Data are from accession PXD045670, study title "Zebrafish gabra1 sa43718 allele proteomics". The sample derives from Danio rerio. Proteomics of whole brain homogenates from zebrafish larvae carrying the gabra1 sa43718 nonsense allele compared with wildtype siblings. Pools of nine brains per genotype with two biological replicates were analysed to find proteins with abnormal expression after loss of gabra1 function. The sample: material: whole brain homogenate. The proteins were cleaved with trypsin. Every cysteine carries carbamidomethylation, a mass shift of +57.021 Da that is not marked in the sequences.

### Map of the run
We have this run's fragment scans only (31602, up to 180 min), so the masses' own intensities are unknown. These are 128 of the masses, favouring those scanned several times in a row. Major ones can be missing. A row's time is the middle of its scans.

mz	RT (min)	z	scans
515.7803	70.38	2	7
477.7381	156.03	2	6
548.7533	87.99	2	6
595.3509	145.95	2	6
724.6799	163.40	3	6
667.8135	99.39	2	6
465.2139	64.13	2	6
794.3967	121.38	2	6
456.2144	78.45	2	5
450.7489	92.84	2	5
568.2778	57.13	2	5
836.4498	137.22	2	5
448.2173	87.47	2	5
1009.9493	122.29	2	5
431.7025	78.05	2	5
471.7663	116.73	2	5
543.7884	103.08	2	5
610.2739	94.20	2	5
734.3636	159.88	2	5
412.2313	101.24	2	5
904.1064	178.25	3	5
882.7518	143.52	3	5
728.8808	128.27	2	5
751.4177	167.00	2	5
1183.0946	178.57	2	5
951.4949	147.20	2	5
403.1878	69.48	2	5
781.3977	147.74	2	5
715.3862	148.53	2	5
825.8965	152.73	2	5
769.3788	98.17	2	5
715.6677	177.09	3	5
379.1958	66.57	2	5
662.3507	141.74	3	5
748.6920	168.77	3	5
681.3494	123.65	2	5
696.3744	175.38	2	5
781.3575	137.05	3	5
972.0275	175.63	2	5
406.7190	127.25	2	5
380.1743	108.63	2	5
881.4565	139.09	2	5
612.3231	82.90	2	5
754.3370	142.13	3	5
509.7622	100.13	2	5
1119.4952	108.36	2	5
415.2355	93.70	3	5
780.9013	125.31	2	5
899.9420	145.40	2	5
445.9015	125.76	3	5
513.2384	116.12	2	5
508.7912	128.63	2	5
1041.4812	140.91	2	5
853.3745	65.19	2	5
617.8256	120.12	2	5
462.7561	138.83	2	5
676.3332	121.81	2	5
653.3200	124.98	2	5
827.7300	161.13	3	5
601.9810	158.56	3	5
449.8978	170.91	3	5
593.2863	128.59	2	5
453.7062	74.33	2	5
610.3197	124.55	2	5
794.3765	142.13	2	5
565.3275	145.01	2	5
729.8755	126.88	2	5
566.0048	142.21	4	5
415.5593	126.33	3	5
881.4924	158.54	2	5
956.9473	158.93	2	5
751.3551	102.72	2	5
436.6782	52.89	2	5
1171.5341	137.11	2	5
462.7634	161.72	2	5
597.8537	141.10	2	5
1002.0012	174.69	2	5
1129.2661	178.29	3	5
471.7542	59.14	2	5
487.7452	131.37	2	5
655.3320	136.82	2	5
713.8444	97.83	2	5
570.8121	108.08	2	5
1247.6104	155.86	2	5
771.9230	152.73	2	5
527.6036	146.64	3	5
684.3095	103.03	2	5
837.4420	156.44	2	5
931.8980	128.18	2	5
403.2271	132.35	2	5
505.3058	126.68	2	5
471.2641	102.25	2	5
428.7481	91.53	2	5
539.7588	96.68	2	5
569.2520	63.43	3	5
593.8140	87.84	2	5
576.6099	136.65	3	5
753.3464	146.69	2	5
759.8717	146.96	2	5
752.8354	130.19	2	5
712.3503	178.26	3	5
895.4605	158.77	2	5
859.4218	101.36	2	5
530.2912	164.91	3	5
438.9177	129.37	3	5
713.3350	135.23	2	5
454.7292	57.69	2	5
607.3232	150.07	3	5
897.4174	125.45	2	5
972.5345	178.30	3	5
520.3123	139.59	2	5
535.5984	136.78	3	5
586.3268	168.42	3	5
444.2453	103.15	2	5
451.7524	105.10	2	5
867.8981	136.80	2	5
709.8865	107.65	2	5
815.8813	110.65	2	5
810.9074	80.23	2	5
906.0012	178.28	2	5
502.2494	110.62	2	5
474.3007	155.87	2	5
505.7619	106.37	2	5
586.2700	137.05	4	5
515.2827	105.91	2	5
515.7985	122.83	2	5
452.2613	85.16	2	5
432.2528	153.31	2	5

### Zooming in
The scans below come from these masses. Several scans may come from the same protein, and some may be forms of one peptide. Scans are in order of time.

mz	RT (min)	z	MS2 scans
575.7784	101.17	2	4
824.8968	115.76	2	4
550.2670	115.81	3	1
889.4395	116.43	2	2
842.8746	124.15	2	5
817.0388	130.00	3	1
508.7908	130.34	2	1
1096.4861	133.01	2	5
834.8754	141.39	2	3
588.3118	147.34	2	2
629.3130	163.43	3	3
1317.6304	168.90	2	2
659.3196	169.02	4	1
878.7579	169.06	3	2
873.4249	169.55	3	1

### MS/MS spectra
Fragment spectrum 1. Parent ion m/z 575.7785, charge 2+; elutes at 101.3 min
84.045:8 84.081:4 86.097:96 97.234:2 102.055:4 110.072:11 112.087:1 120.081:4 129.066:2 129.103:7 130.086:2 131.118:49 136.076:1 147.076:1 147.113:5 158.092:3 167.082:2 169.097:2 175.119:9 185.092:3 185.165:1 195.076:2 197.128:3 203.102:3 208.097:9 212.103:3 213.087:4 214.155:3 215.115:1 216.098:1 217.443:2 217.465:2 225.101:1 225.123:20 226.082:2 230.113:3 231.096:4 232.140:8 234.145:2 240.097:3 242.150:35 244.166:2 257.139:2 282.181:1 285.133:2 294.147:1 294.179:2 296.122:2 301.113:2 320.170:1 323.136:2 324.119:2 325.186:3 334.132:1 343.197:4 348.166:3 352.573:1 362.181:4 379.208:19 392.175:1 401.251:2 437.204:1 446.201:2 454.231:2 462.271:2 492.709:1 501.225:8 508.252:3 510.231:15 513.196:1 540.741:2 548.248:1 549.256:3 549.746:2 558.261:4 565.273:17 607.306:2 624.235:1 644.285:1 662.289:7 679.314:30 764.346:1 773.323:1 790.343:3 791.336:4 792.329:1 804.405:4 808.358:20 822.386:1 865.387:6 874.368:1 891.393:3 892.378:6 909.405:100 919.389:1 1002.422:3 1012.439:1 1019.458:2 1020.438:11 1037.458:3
Possible peptides:
- LQTENGEFGR (very strong, 99%)
Protein: Myosin, heavy polypeptide 1.1, skeletal muscle (myhz1.1, B8A568)
Marked peaks: 175.119 y1, 232.140 y2, 379.208 y3, 508.252 y4, 565.273 y5, 679.314 y6, 808.358 y7, 909.405 y8, 1037.458 y9, 242.150 b2, 343.197 b3, 158.092 y1-NH3, 215.115 y2-NH3, 362.181 y3-NH3, 548.248 y5-NH3, 662.289 y6-NH3, 790.343 y7-H2O, 791.336 y7-NH3, 891.393 y8-H2O, 892.378 y8-NH3, 446.201 y8-H2O++, 1019.458 y9-H2O, 1020.438 y9-NH3, 510.231 y9-H2O++, 225.123 b2-NH3, 325.186 b3-H2O, 454.231 b4-H2O, 214.155 a2, 203.102 internal TE-CO, 212.103 internal QT-H2O, 213.087 internal TE-H2O, 230.113 internal QT, 231.096 internal TE, 301.113 internal ENG, 84.045 imm E-H2O, 86.097 imm L/I, 102.055 imm E, 112.087 imm R-NH3, 120.081 imm F

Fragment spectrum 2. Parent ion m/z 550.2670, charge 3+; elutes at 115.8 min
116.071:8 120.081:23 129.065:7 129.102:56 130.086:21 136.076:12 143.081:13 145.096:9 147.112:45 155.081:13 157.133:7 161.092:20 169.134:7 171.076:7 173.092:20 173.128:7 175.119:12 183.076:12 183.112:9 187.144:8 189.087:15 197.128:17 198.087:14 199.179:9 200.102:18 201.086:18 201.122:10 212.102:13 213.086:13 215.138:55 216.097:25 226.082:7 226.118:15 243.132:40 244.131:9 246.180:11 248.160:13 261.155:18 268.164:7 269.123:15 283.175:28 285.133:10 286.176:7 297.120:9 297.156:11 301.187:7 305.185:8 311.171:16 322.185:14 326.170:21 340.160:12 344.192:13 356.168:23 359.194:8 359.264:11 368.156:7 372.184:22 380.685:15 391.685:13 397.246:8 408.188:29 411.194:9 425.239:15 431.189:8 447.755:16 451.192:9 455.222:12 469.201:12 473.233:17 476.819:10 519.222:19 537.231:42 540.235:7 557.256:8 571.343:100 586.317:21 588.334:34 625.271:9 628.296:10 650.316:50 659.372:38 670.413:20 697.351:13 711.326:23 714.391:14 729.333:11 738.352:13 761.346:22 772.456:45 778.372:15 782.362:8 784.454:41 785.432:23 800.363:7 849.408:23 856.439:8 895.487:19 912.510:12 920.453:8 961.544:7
Possible peptides:
- LEEAGGATAAQIEM[Oxidation]NK (very strong, 99%)
Protein: Myosin, heavy polypeptide 1.1, skeletal muscle (myhz1.1, B8A568)
Marked peaks: 147.112 y1, 261.155 y2, 408.188 y3, 537.231 y4, 269.123 y4++, 650.316 y5, 778.372 y6, 849.408 y7, 920.453 y8, 243.132 b2, 557.256 b6, 628.296 b7, 729.333 b8, 800.363 b9, 129.102 y1-H2O, 130.086 y1-NH3, 244.131 y2-NH3, 344.192 y3-CH4SO, 473.233 y4-CH4SO, 519.222 y4-H2O, 586.317 y5-CH4SO, 761.346 y6-NH3, 380.685 y6-H2O++, 711.326 b8-H2O, 782.362 b9-H2O, 215.138 a2, 372.184 internal TAAQ
Probable co-eluting peptide: TSQNVPDLVK [z=2] - 189.087 b2, 246.180 y2, 359.264 y3, 431.189 b4, 571.343 y5, 670.413 y6, 784.454 y7, 912.510 y8

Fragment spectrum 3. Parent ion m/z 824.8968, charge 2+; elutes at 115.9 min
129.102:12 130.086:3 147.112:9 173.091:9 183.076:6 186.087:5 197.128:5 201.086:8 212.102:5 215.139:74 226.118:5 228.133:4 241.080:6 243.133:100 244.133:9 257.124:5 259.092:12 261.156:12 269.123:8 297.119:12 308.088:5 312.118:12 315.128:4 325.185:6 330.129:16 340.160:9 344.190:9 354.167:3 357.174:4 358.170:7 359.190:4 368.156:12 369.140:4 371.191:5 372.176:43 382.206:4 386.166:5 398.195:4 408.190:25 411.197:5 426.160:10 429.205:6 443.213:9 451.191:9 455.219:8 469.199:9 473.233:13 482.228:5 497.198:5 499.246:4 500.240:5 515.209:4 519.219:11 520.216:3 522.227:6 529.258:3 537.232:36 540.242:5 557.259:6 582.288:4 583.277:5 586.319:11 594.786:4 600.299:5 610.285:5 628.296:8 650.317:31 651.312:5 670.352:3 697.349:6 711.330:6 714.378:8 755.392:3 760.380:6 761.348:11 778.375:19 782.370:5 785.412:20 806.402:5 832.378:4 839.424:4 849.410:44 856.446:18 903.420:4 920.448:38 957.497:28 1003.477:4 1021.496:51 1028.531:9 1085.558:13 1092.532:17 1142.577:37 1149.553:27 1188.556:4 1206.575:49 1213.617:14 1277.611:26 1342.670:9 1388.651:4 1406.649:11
Same neutral mass as scan 2, at another charge and at about the same time. Recurring here: scan 2's y1, y2, y3, y4, y5, y6, y7 and y8.
Possible peptides:
- LEEAGGATAAQIEM[Oxidation]NK (very strong, 99%)
Protein: Myosin, heavy polypeptide 1.1, skeletal muscle (myhz1.1, B8A568)
Marked peaks: 147.112 y1, 261.156 y2, 408.190 y3, 537.232 y4, 650.317 y5, 778.375 y6, 849.410 y7, 920.448 y8, 1021.496 y9, 1092.532 y10, 1149.553 y11, 1206.575 y12, 1277.611 y13, 1406.649 y14, 243.133 b2, 372.176 b3, 443.213 b4, 557.259 b6, 628.296 b7, 129.102 y1-H2O, 130.086 y1-NH3, 344.190 y3-CH4SO, 473.233 y4-CH4SO, 519.219 y4-H2O, 586.319 y5-CH4SO, 714.378 y6-CH4SO, 761.348 y6-NH3, 785.412 y7-CH4SO, 832.378 y7-NH3, 856.446 y8-CH4SO, 903.420 y8-NH3, 957.497 y9-CH4SO, 1003.477 y9-H2O, 1028.531 y10-CH4SO, 1085.558 y11-CH4SO, 1142.577 y12-CH4SO, 1188.556 y12-H2O, 594.786 y12-H2O++, 1213.617 y13-CH4SO, 354.167 b3-H2O, 482.228 b5-H2O, 610.285 b7-H2O, 711.330 b8-H2O, 782.370 b9-H2O, 215.139 a2, 529.258 a6, 600.299 a7, 173.091 internal AT, 183.076 internal EA-H2O, 186.087 internal AGG, 201.086 internal EA, 241.080 internal EE-H2O, 257.124 internal AGGA, 259.092 internal EE, 312.118 internal EEA-H2O, 315.128 internal EAGG, 330.129 internal EEA, 371.191 internal QIE

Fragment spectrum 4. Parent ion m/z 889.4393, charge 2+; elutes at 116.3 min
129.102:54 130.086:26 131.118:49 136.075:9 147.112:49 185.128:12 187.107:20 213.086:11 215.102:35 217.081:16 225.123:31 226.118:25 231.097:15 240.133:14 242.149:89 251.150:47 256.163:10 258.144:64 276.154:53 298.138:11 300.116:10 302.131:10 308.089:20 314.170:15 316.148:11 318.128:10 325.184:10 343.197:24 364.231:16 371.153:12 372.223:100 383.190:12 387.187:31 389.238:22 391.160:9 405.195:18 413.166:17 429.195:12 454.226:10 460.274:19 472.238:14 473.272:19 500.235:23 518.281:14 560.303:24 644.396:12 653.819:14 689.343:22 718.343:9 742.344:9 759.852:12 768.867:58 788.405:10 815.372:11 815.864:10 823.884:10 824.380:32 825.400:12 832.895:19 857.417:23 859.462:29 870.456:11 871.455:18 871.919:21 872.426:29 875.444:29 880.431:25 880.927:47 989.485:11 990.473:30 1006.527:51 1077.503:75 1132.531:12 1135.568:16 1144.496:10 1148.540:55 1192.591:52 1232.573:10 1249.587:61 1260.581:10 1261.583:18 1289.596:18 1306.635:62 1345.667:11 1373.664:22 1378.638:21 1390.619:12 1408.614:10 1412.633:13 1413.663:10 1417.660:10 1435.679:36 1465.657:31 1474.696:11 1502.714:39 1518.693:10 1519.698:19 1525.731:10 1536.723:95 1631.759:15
Relative to scan 1, this peptide measures about 627.32 Da heavier. The peaks in common include scan 1's b2 and b3. Shifted by that mass: scan 1's y2 to 859.462 (y7 here), y3 to 1006.527 (y8 here), y4 to 1135.568 (y9 here), y5 to 1192.591 (y10 here), y6 to 1306.635 (y11 here).
Possible peptides:
- LQTENGEFGRQLEEK (very strong, 99%)
Protein: Myosin, heavy polypeptide 1.1, skeletal muscle (myhz1.1, B8A568)
Marked peaks: 147.112 y1, 276.154 y2, 405.195 y3, 518.281 y4, 859.462 y7, 1006.527 y8, 1135.568 y9, 1192.591 y10, 1306.635 y11, 653.819 y11++, 1435.679 y12, 718.343 y12++, 1536.723 y13, 768.867 y13++, 832.895 y14++, 242.149 b2, 343.197 b3, 472.238 b4, 1132.531 b10, 1260.581 b11, 1373.664 b12, 1502.714 b13, 1631.759 b14, 129.102 y1-H2O, 130.086 y1-NH3, 258.144 y2-H2O, 387.187 y3-H2O, 1289.596 y11-NH3, 1417.660 y12-H2O, 1519.698 y13-NH3, 823.884 y14-H2O++, 824.380 y14-NH3++, 225.123 b2-NH3, 325.184 b3-H2O, 454.226 b4-H2O, 880.431 p-H2O++, 880.927 p-NH3++, 213.086 internal TE-H2O, 231.097 internal TE, 391.160 internal GEFG, 500.235 internal QLEE

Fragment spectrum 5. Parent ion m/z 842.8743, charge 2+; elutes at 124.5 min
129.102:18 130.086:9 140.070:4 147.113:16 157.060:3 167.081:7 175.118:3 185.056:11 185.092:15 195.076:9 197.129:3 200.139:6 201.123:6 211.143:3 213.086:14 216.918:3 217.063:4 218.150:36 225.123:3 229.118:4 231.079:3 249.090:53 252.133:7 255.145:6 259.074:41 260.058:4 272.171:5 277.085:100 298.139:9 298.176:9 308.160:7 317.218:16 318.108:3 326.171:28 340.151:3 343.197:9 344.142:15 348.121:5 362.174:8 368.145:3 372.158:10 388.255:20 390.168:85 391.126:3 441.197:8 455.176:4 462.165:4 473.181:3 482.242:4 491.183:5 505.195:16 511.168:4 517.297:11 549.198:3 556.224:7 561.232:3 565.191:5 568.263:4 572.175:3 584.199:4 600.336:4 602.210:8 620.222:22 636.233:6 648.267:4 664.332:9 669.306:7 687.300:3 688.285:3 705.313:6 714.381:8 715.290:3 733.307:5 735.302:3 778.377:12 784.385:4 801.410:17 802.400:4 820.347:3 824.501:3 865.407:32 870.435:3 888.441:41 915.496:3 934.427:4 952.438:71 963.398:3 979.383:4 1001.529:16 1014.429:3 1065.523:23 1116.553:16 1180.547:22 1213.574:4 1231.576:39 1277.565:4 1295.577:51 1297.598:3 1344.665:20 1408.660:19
Possible peptides:
- M[Oxidation]EIDDLSSNM[Oxidation]EAVAK (very strong, 99%)
Protein: Myosin, heavy polypeptide 1.1, skeletal muscle (myhz1.1, B8A568)
Marked peaks: 147.113 y1, 218.150 y2, 317.218 y3, 388.255 y4, 517.297 y5, 664.332 y6, 778.377 y7, 865.407 y8, 952.438 y9, 1065.523 y10, 1180.547 y11, 1295.577 y12, 1408.660 y13, 277.085 b2, 390.168 b3, 505.195 b4, 620.222 b5, 733.307 b6, 129.102 y1-H2O, 130.086 y1-NH3, 200.139 y2-H2O, 201.123 y2-NH3, 600.336 y6-CH4SO, 714.381 y7-CH4SO, 801.410 y8-CH4SO, 888.441 y9-CH4SO, 934.427 y9-H2O, 1001.529 y10-CH4SO, 1116.553 y11-CH4SO, 1231.576 y12-CH4SO, 1277.565 y12-H2O, 1344.665 y13-CH4SO, 213.086 b2-CH4SO, 259.074 b2-H2O, 326.171 b3-CH4SO, 372.158 b3-H2O, 441.197 b4-CH4SO, 556.224 b5-CH4SO, 602.210 b5-H2O, 669.306 b6-CH4SO, 715.290 b6-H2O, 249.090 a2, 362.174 a3, 705.313 a6, 229.118 internal ID, 344.142 internal IDD, 348.121 internal M[Oxidation]EA, 391.126 internal NM[Oxidation]E, 462.165 internal NM[Oxidation]EA

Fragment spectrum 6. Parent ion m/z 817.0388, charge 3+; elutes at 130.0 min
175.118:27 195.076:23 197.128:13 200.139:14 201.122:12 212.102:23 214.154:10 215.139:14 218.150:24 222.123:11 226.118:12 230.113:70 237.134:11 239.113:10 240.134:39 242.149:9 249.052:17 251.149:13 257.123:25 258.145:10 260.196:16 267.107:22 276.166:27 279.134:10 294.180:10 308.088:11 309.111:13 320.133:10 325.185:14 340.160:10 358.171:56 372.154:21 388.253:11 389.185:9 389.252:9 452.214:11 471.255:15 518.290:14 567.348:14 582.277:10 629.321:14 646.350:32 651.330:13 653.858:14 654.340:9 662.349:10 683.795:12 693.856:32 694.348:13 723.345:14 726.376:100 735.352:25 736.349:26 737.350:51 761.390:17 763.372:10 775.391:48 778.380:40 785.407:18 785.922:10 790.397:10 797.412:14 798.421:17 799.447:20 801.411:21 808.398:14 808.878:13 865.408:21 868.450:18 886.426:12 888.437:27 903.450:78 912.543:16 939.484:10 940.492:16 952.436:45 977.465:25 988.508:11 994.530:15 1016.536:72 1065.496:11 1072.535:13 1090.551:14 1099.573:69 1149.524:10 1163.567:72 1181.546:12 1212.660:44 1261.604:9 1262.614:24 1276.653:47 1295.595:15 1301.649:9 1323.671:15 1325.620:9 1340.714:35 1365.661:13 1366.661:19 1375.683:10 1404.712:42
Against scan 5, this peptide measures about 764.36 Da heavier. The peaks in common include scan 5's y2, y4, y7, y8, y9 and y12.
Possible peptides:
- EKSEYKM[Oxidation]EIDDLSSNM[Oxidation]EAVAK (strong, 90%)
Protein: Myosin, heavy polypeptide 1.1, skeletal muscle (myhz1.1, B8A568)
Marked peaks: 218.150 y2, 388.253 y4, 778.380 y7, 865.408 y8, 952.436 y9, 1295.595 y12, 258.145 b2, 200.139 y2-H2O, 201.122 y2-NH3, 801.411 y8-CH4SO, 888.437 y9-CH4SO, 582.277 y11-NH3++, 240.134 b2-H2O, 683.795 b11-H2O++

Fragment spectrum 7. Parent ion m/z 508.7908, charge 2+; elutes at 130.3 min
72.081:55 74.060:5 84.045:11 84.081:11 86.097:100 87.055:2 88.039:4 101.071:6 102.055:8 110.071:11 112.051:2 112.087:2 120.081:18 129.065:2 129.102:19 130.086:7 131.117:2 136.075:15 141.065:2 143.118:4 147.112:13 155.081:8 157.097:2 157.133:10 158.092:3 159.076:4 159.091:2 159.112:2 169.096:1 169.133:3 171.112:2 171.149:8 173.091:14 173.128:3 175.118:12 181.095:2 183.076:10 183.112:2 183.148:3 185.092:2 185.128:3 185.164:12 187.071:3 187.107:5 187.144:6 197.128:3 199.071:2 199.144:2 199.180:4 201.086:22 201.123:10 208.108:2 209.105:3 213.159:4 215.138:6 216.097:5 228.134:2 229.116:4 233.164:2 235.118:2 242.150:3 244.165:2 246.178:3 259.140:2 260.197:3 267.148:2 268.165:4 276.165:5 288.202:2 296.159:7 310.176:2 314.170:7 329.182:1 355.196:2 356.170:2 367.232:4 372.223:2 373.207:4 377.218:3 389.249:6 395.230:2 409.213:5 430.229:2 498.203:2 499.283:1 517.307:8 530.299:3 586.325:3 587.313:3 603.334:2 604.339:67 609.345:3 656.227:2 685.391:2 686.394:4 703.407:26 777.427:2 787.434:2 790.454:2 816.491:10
Possible peptides:
- EALVSQLTR (very strong, 99%)
Protein: Myosin, heavy polypeptide 1.1, skeletal muscle (myhz1.1, B8A568)
Marked peaks: 175.118 y1, 276.165 y2, 389.249 y3, 517.307 y4, 604.339 y5, 703.407 y6, 816.491 y7, 201.086 b2, 314.170 b3, 158.092 y1-NH3, 259.140 y2-NH3, 372.223 y3-NH3, 586.325 y5-H2O, 587.313 y5-NH3, 685.391 y6-H2O, 183.076 b2-H2O, 296.159 b3-H2O, 395.230 b4-H2O, 102.055 a1, 173.091 a2, 157.133 internal AL-CO, 159.112 internal VS-CO, 169.096 internal VS-H2O, 185.128 internal AL, 185.164 internal LV-CO, 187.107 internal VS, 187.144 internal LT-CO, 197.128 internal LT-H2O, 213.159 internal LV, 215.138 internal LT, 216.097 internal SQ, 242.150 internal QL, 329.182 internal SQL, 430.229 internal SQLT, 72.081 imm V, 74.060 imm T, 84.045 imm E-H2O, 86.097 imm L/I, 101.071 imm Q, 112.087 imm R-NH3

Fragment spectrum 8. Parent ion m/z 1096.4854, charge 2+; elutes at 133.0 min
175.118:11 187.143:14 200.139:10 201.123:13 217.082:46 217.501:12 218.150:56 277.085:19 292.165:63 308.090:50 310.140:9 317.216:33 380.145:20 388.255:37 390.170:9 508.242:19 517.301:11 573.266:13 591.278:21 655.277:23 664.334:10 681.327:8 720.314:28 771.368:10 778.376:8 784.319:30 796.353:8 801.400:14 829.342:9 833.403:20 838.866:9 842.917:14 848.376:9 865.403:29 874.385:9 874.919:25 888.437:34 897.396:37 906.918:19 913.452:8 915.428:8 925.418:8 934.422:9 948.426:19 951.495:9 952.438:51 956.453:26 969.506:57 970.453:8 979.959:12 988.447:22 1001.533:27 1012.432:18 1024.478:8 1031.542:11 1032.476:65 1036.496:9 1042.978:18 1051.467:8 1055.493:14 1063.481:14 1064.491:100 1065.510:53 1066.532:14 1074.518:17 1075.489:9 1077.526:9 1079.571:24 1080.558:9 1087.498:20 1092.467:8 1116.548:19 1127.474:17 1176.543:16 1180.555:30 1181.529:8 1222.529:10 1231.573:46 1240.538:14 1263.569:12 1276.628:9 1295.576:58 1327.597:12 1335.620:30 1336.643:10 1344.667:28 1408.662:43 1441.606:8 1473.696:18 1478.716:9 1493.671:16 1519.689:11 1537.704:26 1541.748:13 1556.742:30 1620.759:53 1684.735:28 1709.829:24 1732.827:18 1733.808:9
Against scan 6, the neutral mass is about 257.14 Da lighter. The peaks in common include scan 6's y2, y4, y7, y8, y9 and y12.
Possible peptides:
- SEYKM[Oxidation]EIDDLSSNM[Oxidation]EAVAK (strong, 90%)
Protein: Myosin, heavy polypeptide 1.1, skeletal muscle (myhz1.1, B8A568)
Marked peaks: 218.150 y2, 317.216 y3, 388.255 y4, 517.301 y5, 664.334 y6, 778.376 y7, 865.403 y8, 952.438 y9, 1065.510 y10, 1180.555 y11, 1295.576 y12, 1408.662 y13, 1537.704 y14, 1684.735 y15, 906.918 y16++, 988.447 y17++, 217.082 b2, 380.145 b3, 508.242 b4, 655.277 b5, 784.319 b6, 897.396 b7, 1012.432 b8, 1240.538 b10, 200.139 y2-H2O, 201.123 y2-NH3, 848.376 y8-NH3, 888.437 y9-CH4SO, 934.422 y9-H2O, 1116.548 y11-CH4SO, 1231.573 y12-CH4SO, 1344.667 y13-CH4SO, 1519.689 y14-H2O, 874.919 y16-CH4SO++, 956.453 y17-CH4SO++, 591.278 b5-CH4SO, 833.403 b7-CH4SO, 948.426 b8-CH4SO, 1176.543 b10-CH4SO, 1222.529 b10-H2O, 1263.569 b11-CH4SO, 829.342 b14-H2O++, 1064.491 p-CH4SO++, 1087.498 p-H2O++, 390.170 internal M[Oxidation]EI

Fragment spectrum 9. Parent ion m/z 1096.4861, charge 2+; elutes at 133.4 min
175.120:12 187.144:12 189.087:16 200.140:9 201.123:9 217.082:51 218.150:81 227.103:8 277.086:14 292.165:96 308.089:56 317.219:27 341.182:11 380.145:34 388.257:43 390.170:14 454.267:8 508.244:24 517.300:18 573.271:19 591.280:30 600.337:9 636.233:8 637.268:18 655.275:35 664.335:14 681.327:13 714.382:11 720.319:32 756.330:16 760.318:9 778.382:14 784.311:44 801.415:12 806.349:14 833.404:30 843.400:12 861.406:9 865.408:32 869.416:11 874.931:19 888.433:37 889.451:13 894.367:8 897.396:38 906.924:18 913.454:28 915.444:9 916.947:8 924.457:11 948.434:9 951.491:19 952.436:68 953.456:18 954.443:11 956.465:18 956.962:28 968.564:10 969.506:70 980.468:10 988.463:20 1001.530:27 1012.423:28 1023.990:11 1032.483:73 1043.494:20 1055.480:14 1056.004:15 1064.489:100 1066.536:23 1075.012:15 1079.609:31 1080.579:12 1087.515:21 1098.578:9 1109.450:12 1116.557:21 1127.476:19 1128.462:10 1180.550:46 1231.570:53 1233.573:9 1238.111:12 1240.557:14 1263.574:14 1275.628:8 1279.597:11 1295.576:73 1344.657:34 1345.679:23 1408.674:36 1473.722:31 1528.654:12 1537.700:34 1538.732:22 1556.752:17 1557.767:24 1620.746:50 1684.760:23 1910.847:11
Same precursor as scan 8 and at about the same time. The peaks in common include that scan's y9, y11, y12, y13, y14, y15, y16++ and y17++.
Possible peptides:
- SEYKM[Oxidation]EIDDLSSNM[Oxidation]EAVAK (very strong, 99%)
Protein: Myosin, heavy polypeptide 1.1, skeletal muscle (myhz1.1, B8A568)
Marked peaks: 218.150 y2, 317.219 y3, 388.257 y4, 517.300 y5, 664.335 y6, 778.382 y7, 865.408 y8, 952.436 y9, 1180.550 y11, 1295.576 y12, 1408.674 y13, 1537.700 y14, 1684.760 y15, 906.924 y16++, 988.463 y17++, 217.082 b2, 380.145 b3, 508.244 b4, 655.275 b5, 784.311 b6, 897.396 b7, 1012.423 b8, 1127.476 b9, 1240.557 b10, 1528.654 b13, 200.140 y2-H2O, 201.123 y2-NH3, 600.337 y6-CH4SO, 714.382 y7-CH4SO, 801.415 y8-CH4SO, 1001.530 y10-CH4SO, 1116.557 y11-CH4SO, 1620.746 y15-CH4SO, 591.280 b5-CH4SO, 637.268 b5-H2O, 720.319 b6-CH4SO, 833.404 b7-CH4SO, 948.434 b8-CH4SO, 1109.450 b9-H2O, 1263.574 b11-CH4SO, 894.367 b15-NH3++, 1910.847 b17-CH4SO, 189.087 a2, 756.330 a6, 1064.489 p-CH4SO++, 390.170 internal M[Oxidation]EI

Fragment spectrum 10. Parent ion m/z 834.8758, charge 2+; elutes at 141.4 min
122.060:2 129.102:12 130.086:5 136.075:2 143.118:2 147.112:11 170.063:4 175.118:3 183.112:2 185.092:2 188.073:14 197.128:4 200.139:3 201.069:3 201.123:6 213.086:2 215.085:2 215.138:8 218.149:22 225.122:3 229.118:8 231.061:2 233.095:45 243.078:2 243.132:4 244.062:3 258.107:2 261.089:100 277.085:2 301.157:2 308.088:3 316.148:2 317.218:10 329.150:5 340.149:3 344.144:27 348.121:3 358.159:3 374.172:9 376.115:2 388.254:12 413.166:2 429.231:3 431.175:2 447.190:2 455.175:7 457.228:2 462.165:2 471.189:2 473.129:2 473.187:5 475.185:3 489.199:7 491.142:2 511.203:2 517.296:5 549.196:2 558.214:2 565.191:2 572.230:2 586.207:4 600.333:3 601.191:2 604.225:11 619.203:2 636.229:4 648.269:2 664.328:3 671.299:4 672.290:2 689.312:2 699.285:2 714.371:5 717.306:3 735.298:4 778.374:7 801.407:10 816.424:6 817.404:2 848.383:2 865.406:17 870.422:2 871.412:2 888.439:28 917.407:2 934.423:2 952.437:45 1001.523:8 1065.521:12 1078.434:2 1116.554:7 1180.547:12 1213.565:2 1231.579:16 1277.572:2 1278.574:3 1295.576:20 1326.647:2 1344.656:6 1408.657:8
Against scan 5, the neutral mass is about 16.00 Da lighter. Shared peaks include scan 5's y6, y7, y8, y9, y10, y11, y12 and y13. Moved by the same mass: that scan's b2 to 261.089, b3 to 374.172, b4 to 489.199, b5 to 604.225, b6 to 717.306.
Possible peptides:
- MEIDDLSSNM[Oxidation]EAVAK (very strong, 99%)
Protein: Myosin, heavy polypeptide 1.1, skeletal muscle (myhz1.1, B8A568)
Marked peaks: 147.112 y1, 218.149 y2, 317.218 y3, 388.254 y4, 517.296 y5, 664.328 y6, 778.374 y7, 865.406 y8, 952.437 y9, 1065.521 y10, 1180.547 y11, 1295.576 y12, 1408.657 y13, 261.089 b2, 374.172 b3, 489.199 b4, 604.225 b5, 717.306 b6, 129.102 y1-H2O, 130.086 y1-NH3, 200.139 y2-H2O, 201.123 y2-NH3, 600.333 y6-CH4SO, 714.371 y7-CH4SO, 801.407 y8-CH4SO, 848.383 y8-NH3, 888.439 y9-CH4SO, 934.423 y9-H2O, 1001.523 y10-CH4SO, 1116.554 y11-CH4SO, 1231.579 y12-CH4SO, 1277.572 y12-H2O, 1344.656 y13-CH4SO, 243.078 b2-H2O, 471.189 b4-H2O, 233.095 a2, 689.312 a6, 215.138 internal EI-CO, 225.122 internal EI-H2O, 229.118 internal ID, 231.061 internal DD, 243.132 internal EI, 277.085 internal M[Oxidation]E, 316.148 internal DLS, 340.149 internal EID-H2O, 344.144 internal IDD, 348.121 internal M[Oxidation]EA, 358.159 internal EID, 431.175 internal DDLS, 447.190 internal M[Oxidation]EAV, 457.228 internal IDDL, 462.165 internal NM[Oxidation]EA, 473.187 internal EIDD, 1278.574 y12-H2O isotope

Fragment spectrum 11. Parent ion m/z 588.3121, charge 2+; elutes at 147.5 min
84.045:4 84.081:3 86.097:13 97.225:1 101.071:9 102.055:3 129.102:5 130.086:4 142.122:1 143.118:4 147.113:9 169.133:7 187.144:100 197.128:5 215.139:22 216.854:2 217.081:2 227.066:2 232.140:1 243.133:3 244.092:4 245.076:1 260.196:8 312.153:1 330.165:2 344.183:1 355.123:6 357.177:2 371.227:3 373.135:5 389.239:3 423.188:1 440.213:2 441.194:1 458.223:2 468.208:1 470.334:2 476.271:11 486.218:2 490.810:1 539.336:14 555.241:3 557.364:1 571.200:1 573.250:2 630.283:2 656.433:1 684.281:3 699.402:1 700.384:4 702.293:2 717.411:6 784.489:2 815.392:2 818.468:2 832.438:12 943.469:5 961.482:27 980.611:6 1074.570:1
Possible peptides:
- TLEDQLSEIK (very strong, 99%)
Protein: Myosin, heavy polypeptide 1.1, skeletal muscle (myhz1.1, B8A568)
Marked peaks: 147.113 y1, 260.196 y2, 389.239 y3, 476.271 y4, 717.411 y6, 832.438 y7, 961.482 y8, 1074.570 y9, 215.139 b2, 344.183 b3, 129.102 y1-H2O, 130.086 y1-NH3, 371.227 y3-H2O, 699.402 y6-H2O, 700.384 y6-NH3, 943.469 y8-H2O, 197.128 b2-H2O, 441.194 b4-H2O, 187.144 a2, 217.081 internal SE, 227.066 internal ED-H2O, 243.133 internal LE, 244.092 internal DQ, 245.076 internal ED, 312.153 internal LSE-H2O, 330.165 internal LSE, 355.123 internal EDQ-H2O, 357.177 internal DQL, 373.135 internal EDQ, 458.223 internal QLSE, 486.218 internal LEDQ, 84.045 imm E-H2O, 84.081 imm K-NH3, 86.097 imm L/I, 101.071 imm Q, 102.055 imm E
Probable co-eluting peptide: VPPVQVSPLIK [z=2] - 470.334 y4, 557.364 y5, 656.433 y6, 784.489 y7, 980.611 y9

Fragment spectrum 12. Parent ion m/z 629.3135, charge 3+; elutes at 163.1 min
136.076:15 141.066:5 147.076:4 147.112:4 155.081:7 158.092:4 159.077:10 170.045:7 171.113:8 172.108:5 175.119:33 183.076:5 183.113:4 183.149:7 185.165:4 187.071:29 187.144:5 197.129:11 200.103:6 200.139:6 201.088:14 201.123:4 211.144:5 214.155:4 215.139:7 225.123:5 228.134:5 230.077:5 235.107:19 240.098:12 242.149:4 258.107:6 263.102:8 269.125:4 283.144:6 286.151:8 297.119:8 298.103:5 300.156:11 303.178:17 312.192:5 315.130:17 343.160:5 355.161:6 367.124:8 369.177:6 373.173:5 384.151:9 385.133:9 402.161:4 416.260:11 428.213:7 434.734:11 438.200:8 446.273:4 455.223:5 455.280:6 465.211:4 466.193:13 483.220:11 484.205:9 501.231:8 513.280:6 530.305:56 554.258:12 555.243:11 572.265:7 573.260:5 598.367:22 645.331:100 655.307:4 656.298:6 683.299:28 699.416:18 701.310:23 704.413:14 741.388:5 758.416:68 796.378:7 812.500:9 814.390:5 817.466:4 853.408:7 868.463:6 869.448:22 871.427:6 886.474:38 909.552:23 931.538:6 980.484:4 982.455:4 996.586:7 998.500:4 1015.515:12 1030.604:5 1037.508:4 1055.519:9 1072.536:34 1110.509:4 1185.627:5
Possible peptides:
- QADSVAELGEQIDNLQR (very strong, 99%)
Protein: Myosin, heavy polypeptide 1.1, skeletal muscle (myhz1.1, B8A568)
Marked peaks: 175.119 y1, 303.178 y2, 416.260 y3, 530.305 y4, 645.331 y5, 758.416 y6, 886.474 y7, 1015.515 y8, 1072.536 y9, 1185.627 y10, 200.103 b2, 315.130 b3, 402.161 b4, 501.231 b5, 572.265 b6, 701.310 b7, 814.390 b8, 158.092 y1-NH3, 286.151 y2-NH3, 513.280 y4-NH3, 741.388 y6-NH3, 868.463 y7-H2O, 869.448 y7-NH3, 434.734 y7-H2O++, 998.500 y8-NH3, 1055.519 y9-NH3, 183.076 b2-NH3, 297.119 b3-H2O, 298.103 b3-NH3, 384.151 b4-H2O, 385.133 b4-NH3, 483.220 b5-H2O, 484.205 b5-NH3, 554.258 b6-H2O, 555.243 b6-NH3, 683.299 b7-H2O, 796.378 b8-H2O, 853.408 b9-H2O, 982.455 b10-H2O, 1110.509 b11-H2O, 172.108 a2, 159.077 internal AD-CO, 171.113 internal VA, 187.071 internal AD, 200.139 internal NL-CO, 201.088 internal AE, 214.155 internal QI-CO, 228.134 internal NL, 230.077 internal DN, 240.098 internal EQ-H2O, 242.149 internal QI, 258.107 internal EQ, 300.156 internal VAE, 343.160 internal IDN, 373.173 internal ADSV, 428.213 internal LGEQ

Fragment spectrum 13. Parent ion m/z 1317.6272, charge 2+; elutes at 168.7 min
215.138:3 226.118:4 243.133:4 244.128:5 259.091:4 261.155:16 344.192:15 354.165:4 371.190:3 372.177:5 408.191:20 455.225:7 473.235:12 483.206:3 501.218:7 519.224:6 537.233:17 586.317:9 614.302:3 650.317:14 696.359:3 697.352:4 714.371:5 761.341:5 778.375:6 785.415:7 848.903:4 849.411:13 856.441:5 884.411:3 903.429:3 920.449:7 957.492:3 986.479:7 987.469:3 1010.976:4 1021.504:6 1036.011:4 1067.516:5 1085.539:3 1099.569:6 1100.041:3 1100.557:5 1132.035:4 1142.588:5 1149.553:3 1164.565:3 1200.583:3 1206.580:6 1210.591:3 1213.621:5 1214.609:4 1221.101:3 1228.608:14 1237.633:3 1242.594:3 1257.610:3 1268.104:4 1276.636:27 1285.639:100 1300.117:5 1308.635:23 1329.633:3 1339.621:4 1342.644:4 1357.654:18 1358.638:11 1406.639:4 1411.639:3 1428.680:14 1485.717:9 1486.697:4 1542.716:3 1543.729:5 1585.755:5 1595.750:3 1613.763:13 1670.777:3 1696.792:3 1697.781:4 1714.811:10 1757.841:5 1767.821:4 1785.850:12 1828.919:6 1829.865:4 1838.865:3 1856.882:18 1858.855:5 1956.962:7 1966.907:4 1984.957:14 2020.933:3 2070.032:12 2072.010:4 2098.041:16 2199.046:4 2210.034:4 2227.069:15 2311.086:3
Against scan 2, the neutral mass is about 985.46 Da heavier. Recurring here: that scan's y2, y3, y4, y5, y6, y7 and y8. Moved by the same mass: that scan's b2 to 1228.608 (b10 here), b6 to 1542.716 (b14 here), b7 to 1613.763 (b15 here), b8 to 1714.811 (b16 here), b9 to 1785.850 (b17 here).
Possible peptides:
- ELEEISERLEEAGGATAAQIEM[Oxidation]NK (very strong, 99%)
Protein: Myosin, heavy polypeptide 1.1, skeletal muscle (myhz1.1, B8A568)
Marked peaks: 261.155 y2, 408.191 y3, 537.233 y4, 650.317 y5, 778.375 y6, 849.411 y7, 920.449 y8, 1021.504 y9, 1149.553 y11, 1206.580 y12, 1010.976 y19++, 1067.516 y20++, 1132.035 y21++, 243.133 b2, 372.177 b3, 501.218 b4, 614.302 b5, 986.479 b8, 1099.569 b9, 1228.608 b10, 1357.654 b11, 1428.680 b12, 1485.717 b13, 1542.716 b14, 1613.763 b15, 1714.811 b16, 1785.850 b17, 1856.882 b18, 1984.957 b19, 2098.041 b20, 2227.069 b21, 244.128 y2-NH3, 344.192 y3-CH4SO, 473.235 y4-CH4SO, 519.224 y4-H2O, 586.317 y5-CH4SO, 761.341 y6-NH3, 785.415 y7-CH4SO, 903.429 y8-NH3, 957.492 y9-CH4SO, 1213.621 y13-CH4SO, 1956.962 y19-CH4SO, 1100.041 y21-CH4SO++, 354.165 b3-H2O, 483.206 b4-H2O, 1210.591 b10-H2O, 1339.621 b11-H2O, 1595.750 b15-H2O, 1696.792 b16-H2O, 1697.781 b16-NH3, 848.903 b16-H2O++, 1767.821 b17-H2O, 1838.865 b18-H2O, 2210.034 b21-NH3, 215.138 a2, 1757.841 a17, 2070.032 a20, 1285.639 p-CH4SO++, 1308.635 p-H2O++, 259.091 internal EE, 371.190 internal QIE, 1543.729 b14 isotope

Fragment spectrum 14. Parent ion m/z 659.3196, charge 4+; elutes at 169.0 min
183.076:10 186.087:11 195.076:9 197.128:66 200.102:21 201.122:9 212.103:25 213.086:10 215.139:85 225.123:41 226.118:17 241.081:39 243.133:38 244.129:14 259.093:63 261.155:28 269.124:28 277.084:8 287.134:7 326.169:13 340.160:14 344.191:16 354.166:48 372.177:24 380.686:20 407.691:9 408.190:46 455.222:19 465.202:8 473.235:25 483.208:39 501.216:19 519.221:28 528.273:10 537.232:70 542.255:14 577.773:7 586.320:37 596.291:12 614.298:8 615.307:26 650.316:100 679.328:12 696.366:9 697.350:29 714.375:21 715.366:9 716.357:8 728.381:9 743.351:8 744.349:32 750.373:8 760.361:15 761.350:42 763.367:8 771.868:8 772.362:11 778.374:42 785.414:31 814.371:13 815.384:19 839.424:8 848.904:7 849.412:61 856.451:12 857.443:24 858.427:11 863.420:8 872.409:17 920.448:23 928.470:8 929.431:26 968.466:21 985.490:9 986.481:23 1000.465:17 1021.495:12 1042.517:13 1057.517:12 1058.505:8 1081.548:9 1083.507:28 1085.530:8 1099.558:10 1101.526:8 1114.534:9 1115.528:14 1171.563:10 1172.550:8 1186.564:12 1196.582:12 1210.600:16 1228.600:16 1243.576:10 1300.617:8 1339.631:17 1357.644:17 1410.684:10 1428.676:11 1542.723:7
Same neutral mass as scan 13, at another charge and at about the same time. Recurring here: that scan's y2, y3, y4, y5, y6, y7, y8 and y9.
Possible peptides:
- ELEEISERLEEAGGATAAQIEM[Oxidation]NK (very strong, 99%)
Protein: Myosin, heavy polypeptide 1.1, skeletal muscle (myhz1.1, B8A568)
Marked peaks: 261.155 y2, 408.190 y3, 537.232 y4, 269.124 y4++, 650.316 y5, 778.374 y6, 849.412 y7, 920.448 y8, 1021.495 y9, 243.133 b2, 372.177 b3, 501.216 b4, 614.298 b5, 986.481 b8, 1099.558 b9, 1228.600 b10, 1357.644 b11, 679.328 b11++, 1428.676 b12, 743.351 b13++, 1542.723 b14, 771.868 b14++, 244.129 y2-NH3, 344.191 y3-CH4SO, 473.235 y4-CH4SO, 519.221 y4-H2O, 586.320 y5-CH4SO, 714.375 y6-CH4SO, 760.361 y6-H2O, 761.350 y6-NH3, 380.686 y6-H2O++, 785.414 y7-CH4SO, 856.451 y8-CH4SO, 1058.505 y20-H2O++, 225.123 b2-H2O, 354.166 b3-H2O, 483.208 b4-H2O, 596.291 b5-H2O, 968.466 b8-H2O, 1081.548 b9-H2O, 1210.600 b10-H2O, 1339.631 b11-H2O, 1410.684 b12-H2O, 848.904 b16-H2O++, 215.139 a2, 186.087 internal AGG, 200.102 internal AQ, 201.122 internal IS, 241.081 internal EE-H2O, 259.093 internal EE, 277.084 internal EM[Oxidation], 287.134 internal GGAT, 528.273 internal ERLE

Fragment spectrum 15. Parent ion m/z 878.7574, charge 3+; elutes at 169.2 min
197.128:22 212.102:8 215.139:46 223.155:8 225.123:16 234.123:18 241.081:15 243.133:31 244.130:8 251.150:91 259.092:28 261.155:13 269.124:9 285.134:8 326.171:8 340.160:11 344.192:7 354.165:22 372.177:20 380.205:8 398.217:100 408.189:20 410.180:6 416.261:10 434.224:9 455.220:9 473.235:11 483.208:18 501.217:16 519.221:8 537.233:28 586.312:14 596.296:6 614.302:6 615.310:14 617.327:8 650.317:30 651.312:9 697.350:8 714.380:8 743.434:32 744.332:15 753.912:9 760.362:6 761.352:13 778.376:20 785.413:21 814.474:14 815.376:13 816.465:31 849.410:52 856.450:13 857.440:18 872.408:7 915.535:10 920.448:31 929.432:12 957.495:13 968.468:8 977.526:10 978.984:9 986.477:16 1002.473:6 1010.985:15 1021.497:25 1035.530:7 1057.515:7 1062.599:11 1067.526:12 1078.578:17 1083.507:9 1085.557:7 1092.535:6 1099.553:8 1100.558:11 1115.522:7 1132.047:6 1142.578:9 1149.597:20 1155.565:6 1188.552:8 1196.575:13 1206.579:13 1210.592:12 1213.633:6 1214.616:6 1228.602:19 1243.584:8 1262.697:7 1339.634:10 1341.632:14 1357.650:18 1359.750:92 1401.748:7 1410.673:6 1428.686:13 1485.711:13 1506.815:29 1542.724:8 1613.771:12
The same neutral mass as scan 14, in a different charge state and at about the same time. Recurring here: scan 14's y3, y4, y4++, y5, y6, y7, y8 and y9.
Possible peptides:
- ELEEISERLEEAGGATAAQIEM[Oxidation]NK (very strong, 99%)
Protein: Myosin, heavy polypeptide 1.1, skeletal muscle (myhz1.1, B8A568)
Marked peaks: 261.155 y2, 408.189 y3, 537.233 y4, 269.124 y4++, 650.317 y5, 778.376 y6, 849.410 y7, 920.448 y8, 1021.497 y9, 1092.535 y10, 1206.579 y12, 1010.985 y19++, 1067.526 y20++, 1132.047 y21++, 1196.575 y22++, 243.133 b2, 372.177 b3, 501.217 b4, 614.302 b5, 986.477 b8, 1099.553 b9, 1228.602 b10, 1357.650 b11, 1428.686 b12, 1485.711 b13, 1542.724 b14, 1613.771 b15, 244.130 y2-NH3, 344.192 y3-CH4SO, 473.235 y4-CH4SO, 519.221 y4-H2O, 714.380 y6-CH4SO, 760.362 y6-H2O, 761.352 y6-NH3, 785.413 y7-CH4SO, 856.450 y8-CH4SO, 957.495 y9-CH4SO, 1085.557 y11-CH4SO, 1142.578 y12-CH4SO, 978.984 y19-CH4SO++, 1002.473 y19-NH3++, 1035.530 y20-CH4SO++, 225.123 b2-H2O, 354.165 b3-H2O, 483.208 b4-H2O, 596.296 b5-H2O, 968.468 b8-H2O, 1210.592 b10-H2O, 1339.634 b11-H2O, 1410.673 b12-H2O, 215.139 a2, 586.312 a5, 241.081 internal EE-H2O, 259.092 internal EE, 1100.558 b9 isotope
Probable co-eluting peptide: IHFPLATYAPVISAEK [z=2] - 251.150 b2, 398.217 b3, 434.224 y4, 743.434 y7, 977.526 y9, 1078.578 y10, 1262.697 y12, 1359.750 y13, 1506.815 y14

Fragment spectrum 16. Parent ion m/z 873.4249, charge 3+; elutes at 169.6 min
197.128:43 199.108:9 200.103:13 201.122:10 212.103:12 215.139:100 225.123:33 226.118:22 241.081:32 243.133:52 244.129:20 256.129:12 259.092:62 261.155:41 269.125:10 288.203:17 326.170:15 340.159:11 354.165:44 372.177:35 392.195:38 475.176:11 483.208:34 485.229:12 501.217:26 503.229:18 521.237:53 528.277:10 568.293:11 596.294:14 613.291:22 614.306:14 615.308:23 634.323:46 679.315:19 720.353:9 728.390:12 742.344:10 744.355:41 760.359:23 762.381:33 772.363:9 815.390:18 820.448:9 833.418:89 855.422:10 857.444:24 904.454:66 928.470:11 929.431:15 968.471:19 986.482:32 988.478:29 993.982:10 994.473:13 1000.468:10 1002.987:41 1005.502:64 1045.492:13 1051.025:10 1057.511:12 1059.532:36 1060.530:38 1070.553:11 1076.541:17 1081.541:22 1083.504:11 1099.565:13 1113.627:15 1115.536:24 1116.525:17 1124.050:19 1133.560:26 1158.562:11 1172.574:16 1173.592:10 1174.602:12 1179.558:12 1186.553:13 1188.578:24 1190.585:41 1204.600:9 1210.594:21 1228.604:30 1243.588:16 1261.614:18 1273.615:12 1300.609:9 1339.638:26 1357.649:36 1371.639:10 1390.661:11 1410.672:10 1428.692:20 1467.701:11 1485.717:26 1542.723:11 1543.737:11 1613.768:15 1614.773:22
Against scan 13, this peptide measures about 15.99 Da lighter. The peaks in common include scan 13's b9, b10, b11, b12, b13, b14, b15 and y2. Shifted by that mass: scan 13's y3 to 392.195, y4 to 521.237, y5 to 634.323, y6 to 762.381, y7 to 833.418.
Possible peptides:
- ELEEISERLEEAGGATAAQIEMNK (very strong, 99%)
Protein: Myosin, heavy polypeptide 1.1, skeletal muscle (myhz1.1, B8A568)
Marked peaks: 261.155 y2, 392.195 y3, 521.237 y4, 634.323 y5, 762.381 y6, 833.418 y7, 904.454 y8, 1005.502 y9, 1076.541 y10, 1133.560 y11, 1190.585 y12, 1261.614 y13, 1390.661 y14, 760.359 y15++, 1002.987 y19++, 1059.532 y20++, 1124.050 y21++, 1188.578 y22++, 243.133 b2, 372.177 b3, 501.217 b4, 614.306 b5, 986.482 b8, 1099.565 b9, 1228.604 b10, 1357.649 b11, 1428.692 b12, 1485.717 b13, 1542.723 b14, 1613.768 b15, 1179.558 b22++, 244.129 y2-NH3, 503.229 y4-H2O, 988.478 y9-NH3, 1115.536 y11-H2O, 1116.525 y11-NH3, 1172.574 y12-H2O, 1614.773 y16-H2O, 993.982 y19-H2O++, 994.473 y19-NH3++, 1051.025 y20-NH3++, 225.123 b2-H2O, 354.165 b3-H2O, 483.208 b4-H2O, 596.294 b5-H2O, 968.471 b8-H2O, 485.229 b8-NH3++, 1081.541 b9-H2O, 1210.594 b10-H2O, 1339.638 b11-H2O, 1410.672 b12-H2O, 1467.701 b13-H2O, 215.139 a2, 200.103 internal AQ, 201.122 internal IS, 241.081 internal EE-H2O, 259.092 internal EE, 528.277 internal ERLE, 1543.737 b14 isotope

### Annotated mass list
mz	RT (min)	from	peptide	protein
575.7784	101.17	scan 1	LQTENGEFGR	myhz1.1
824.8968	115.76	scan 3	LEEAGGATAAQIEM[Oxidation]NK	myhz1.1
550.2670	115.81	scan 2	LEEAGGATAAQIEM[Oxidation]NK	myhz1.1
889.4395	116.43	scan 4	LQTENGEFGRQLEEK	myhz1.1
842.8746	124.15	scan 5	M[Oxidation]EIDDLSSNM[Oxidation]EAVAK	myhz1.1
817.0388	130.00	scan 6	EKSEYKM[Oxidation]EIDDLSSNM[Oxidation]EAVAK	myhz1.1
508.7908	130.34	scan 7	EALVSQLTR	myhz1.1
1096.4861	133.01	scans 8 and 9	SEYKM[Oxidation]EIDDLSSNM[Oxidation]EAVAK	myhz1.1
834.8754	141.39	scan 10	MEIDDLSSNM[Oxidation]EAVAK	myhz1.1
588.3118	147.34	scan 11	TLEDQLSEIK	myhz1.1
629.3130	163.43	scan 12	QADSVAELGEQIDNLQR	myhz1.1
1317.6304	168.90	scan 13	ELEEISERLEEAGGATAAQIEM[Oxidation]NK	myhz1.1
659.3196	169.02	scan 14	ELEEISERLEEAGGATAAQIEM[Oxidation]NK	myhz1.1
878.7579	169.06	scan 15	ELEEISERLEEAGGATAAQIEM[Oxidation]NK	myhz1.1
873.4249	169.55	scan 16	ELEEISERLEEAGGATAAQIEMNK	myhz1.1

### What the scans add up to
- Scans 1, 2, 3, 4, 5, 6, 7, 8, 9, 10, 11, 12, 13, 14, 15 and 16: 10 peptides of Myosin, heavy polypeptide 1.1, skeletal muscle (myhz1.1, B8A568). These scans cover residues 1144-1167, 1198-1214, 1222-1242, 1253-1262 and 1282-1305 of its 1937 residues.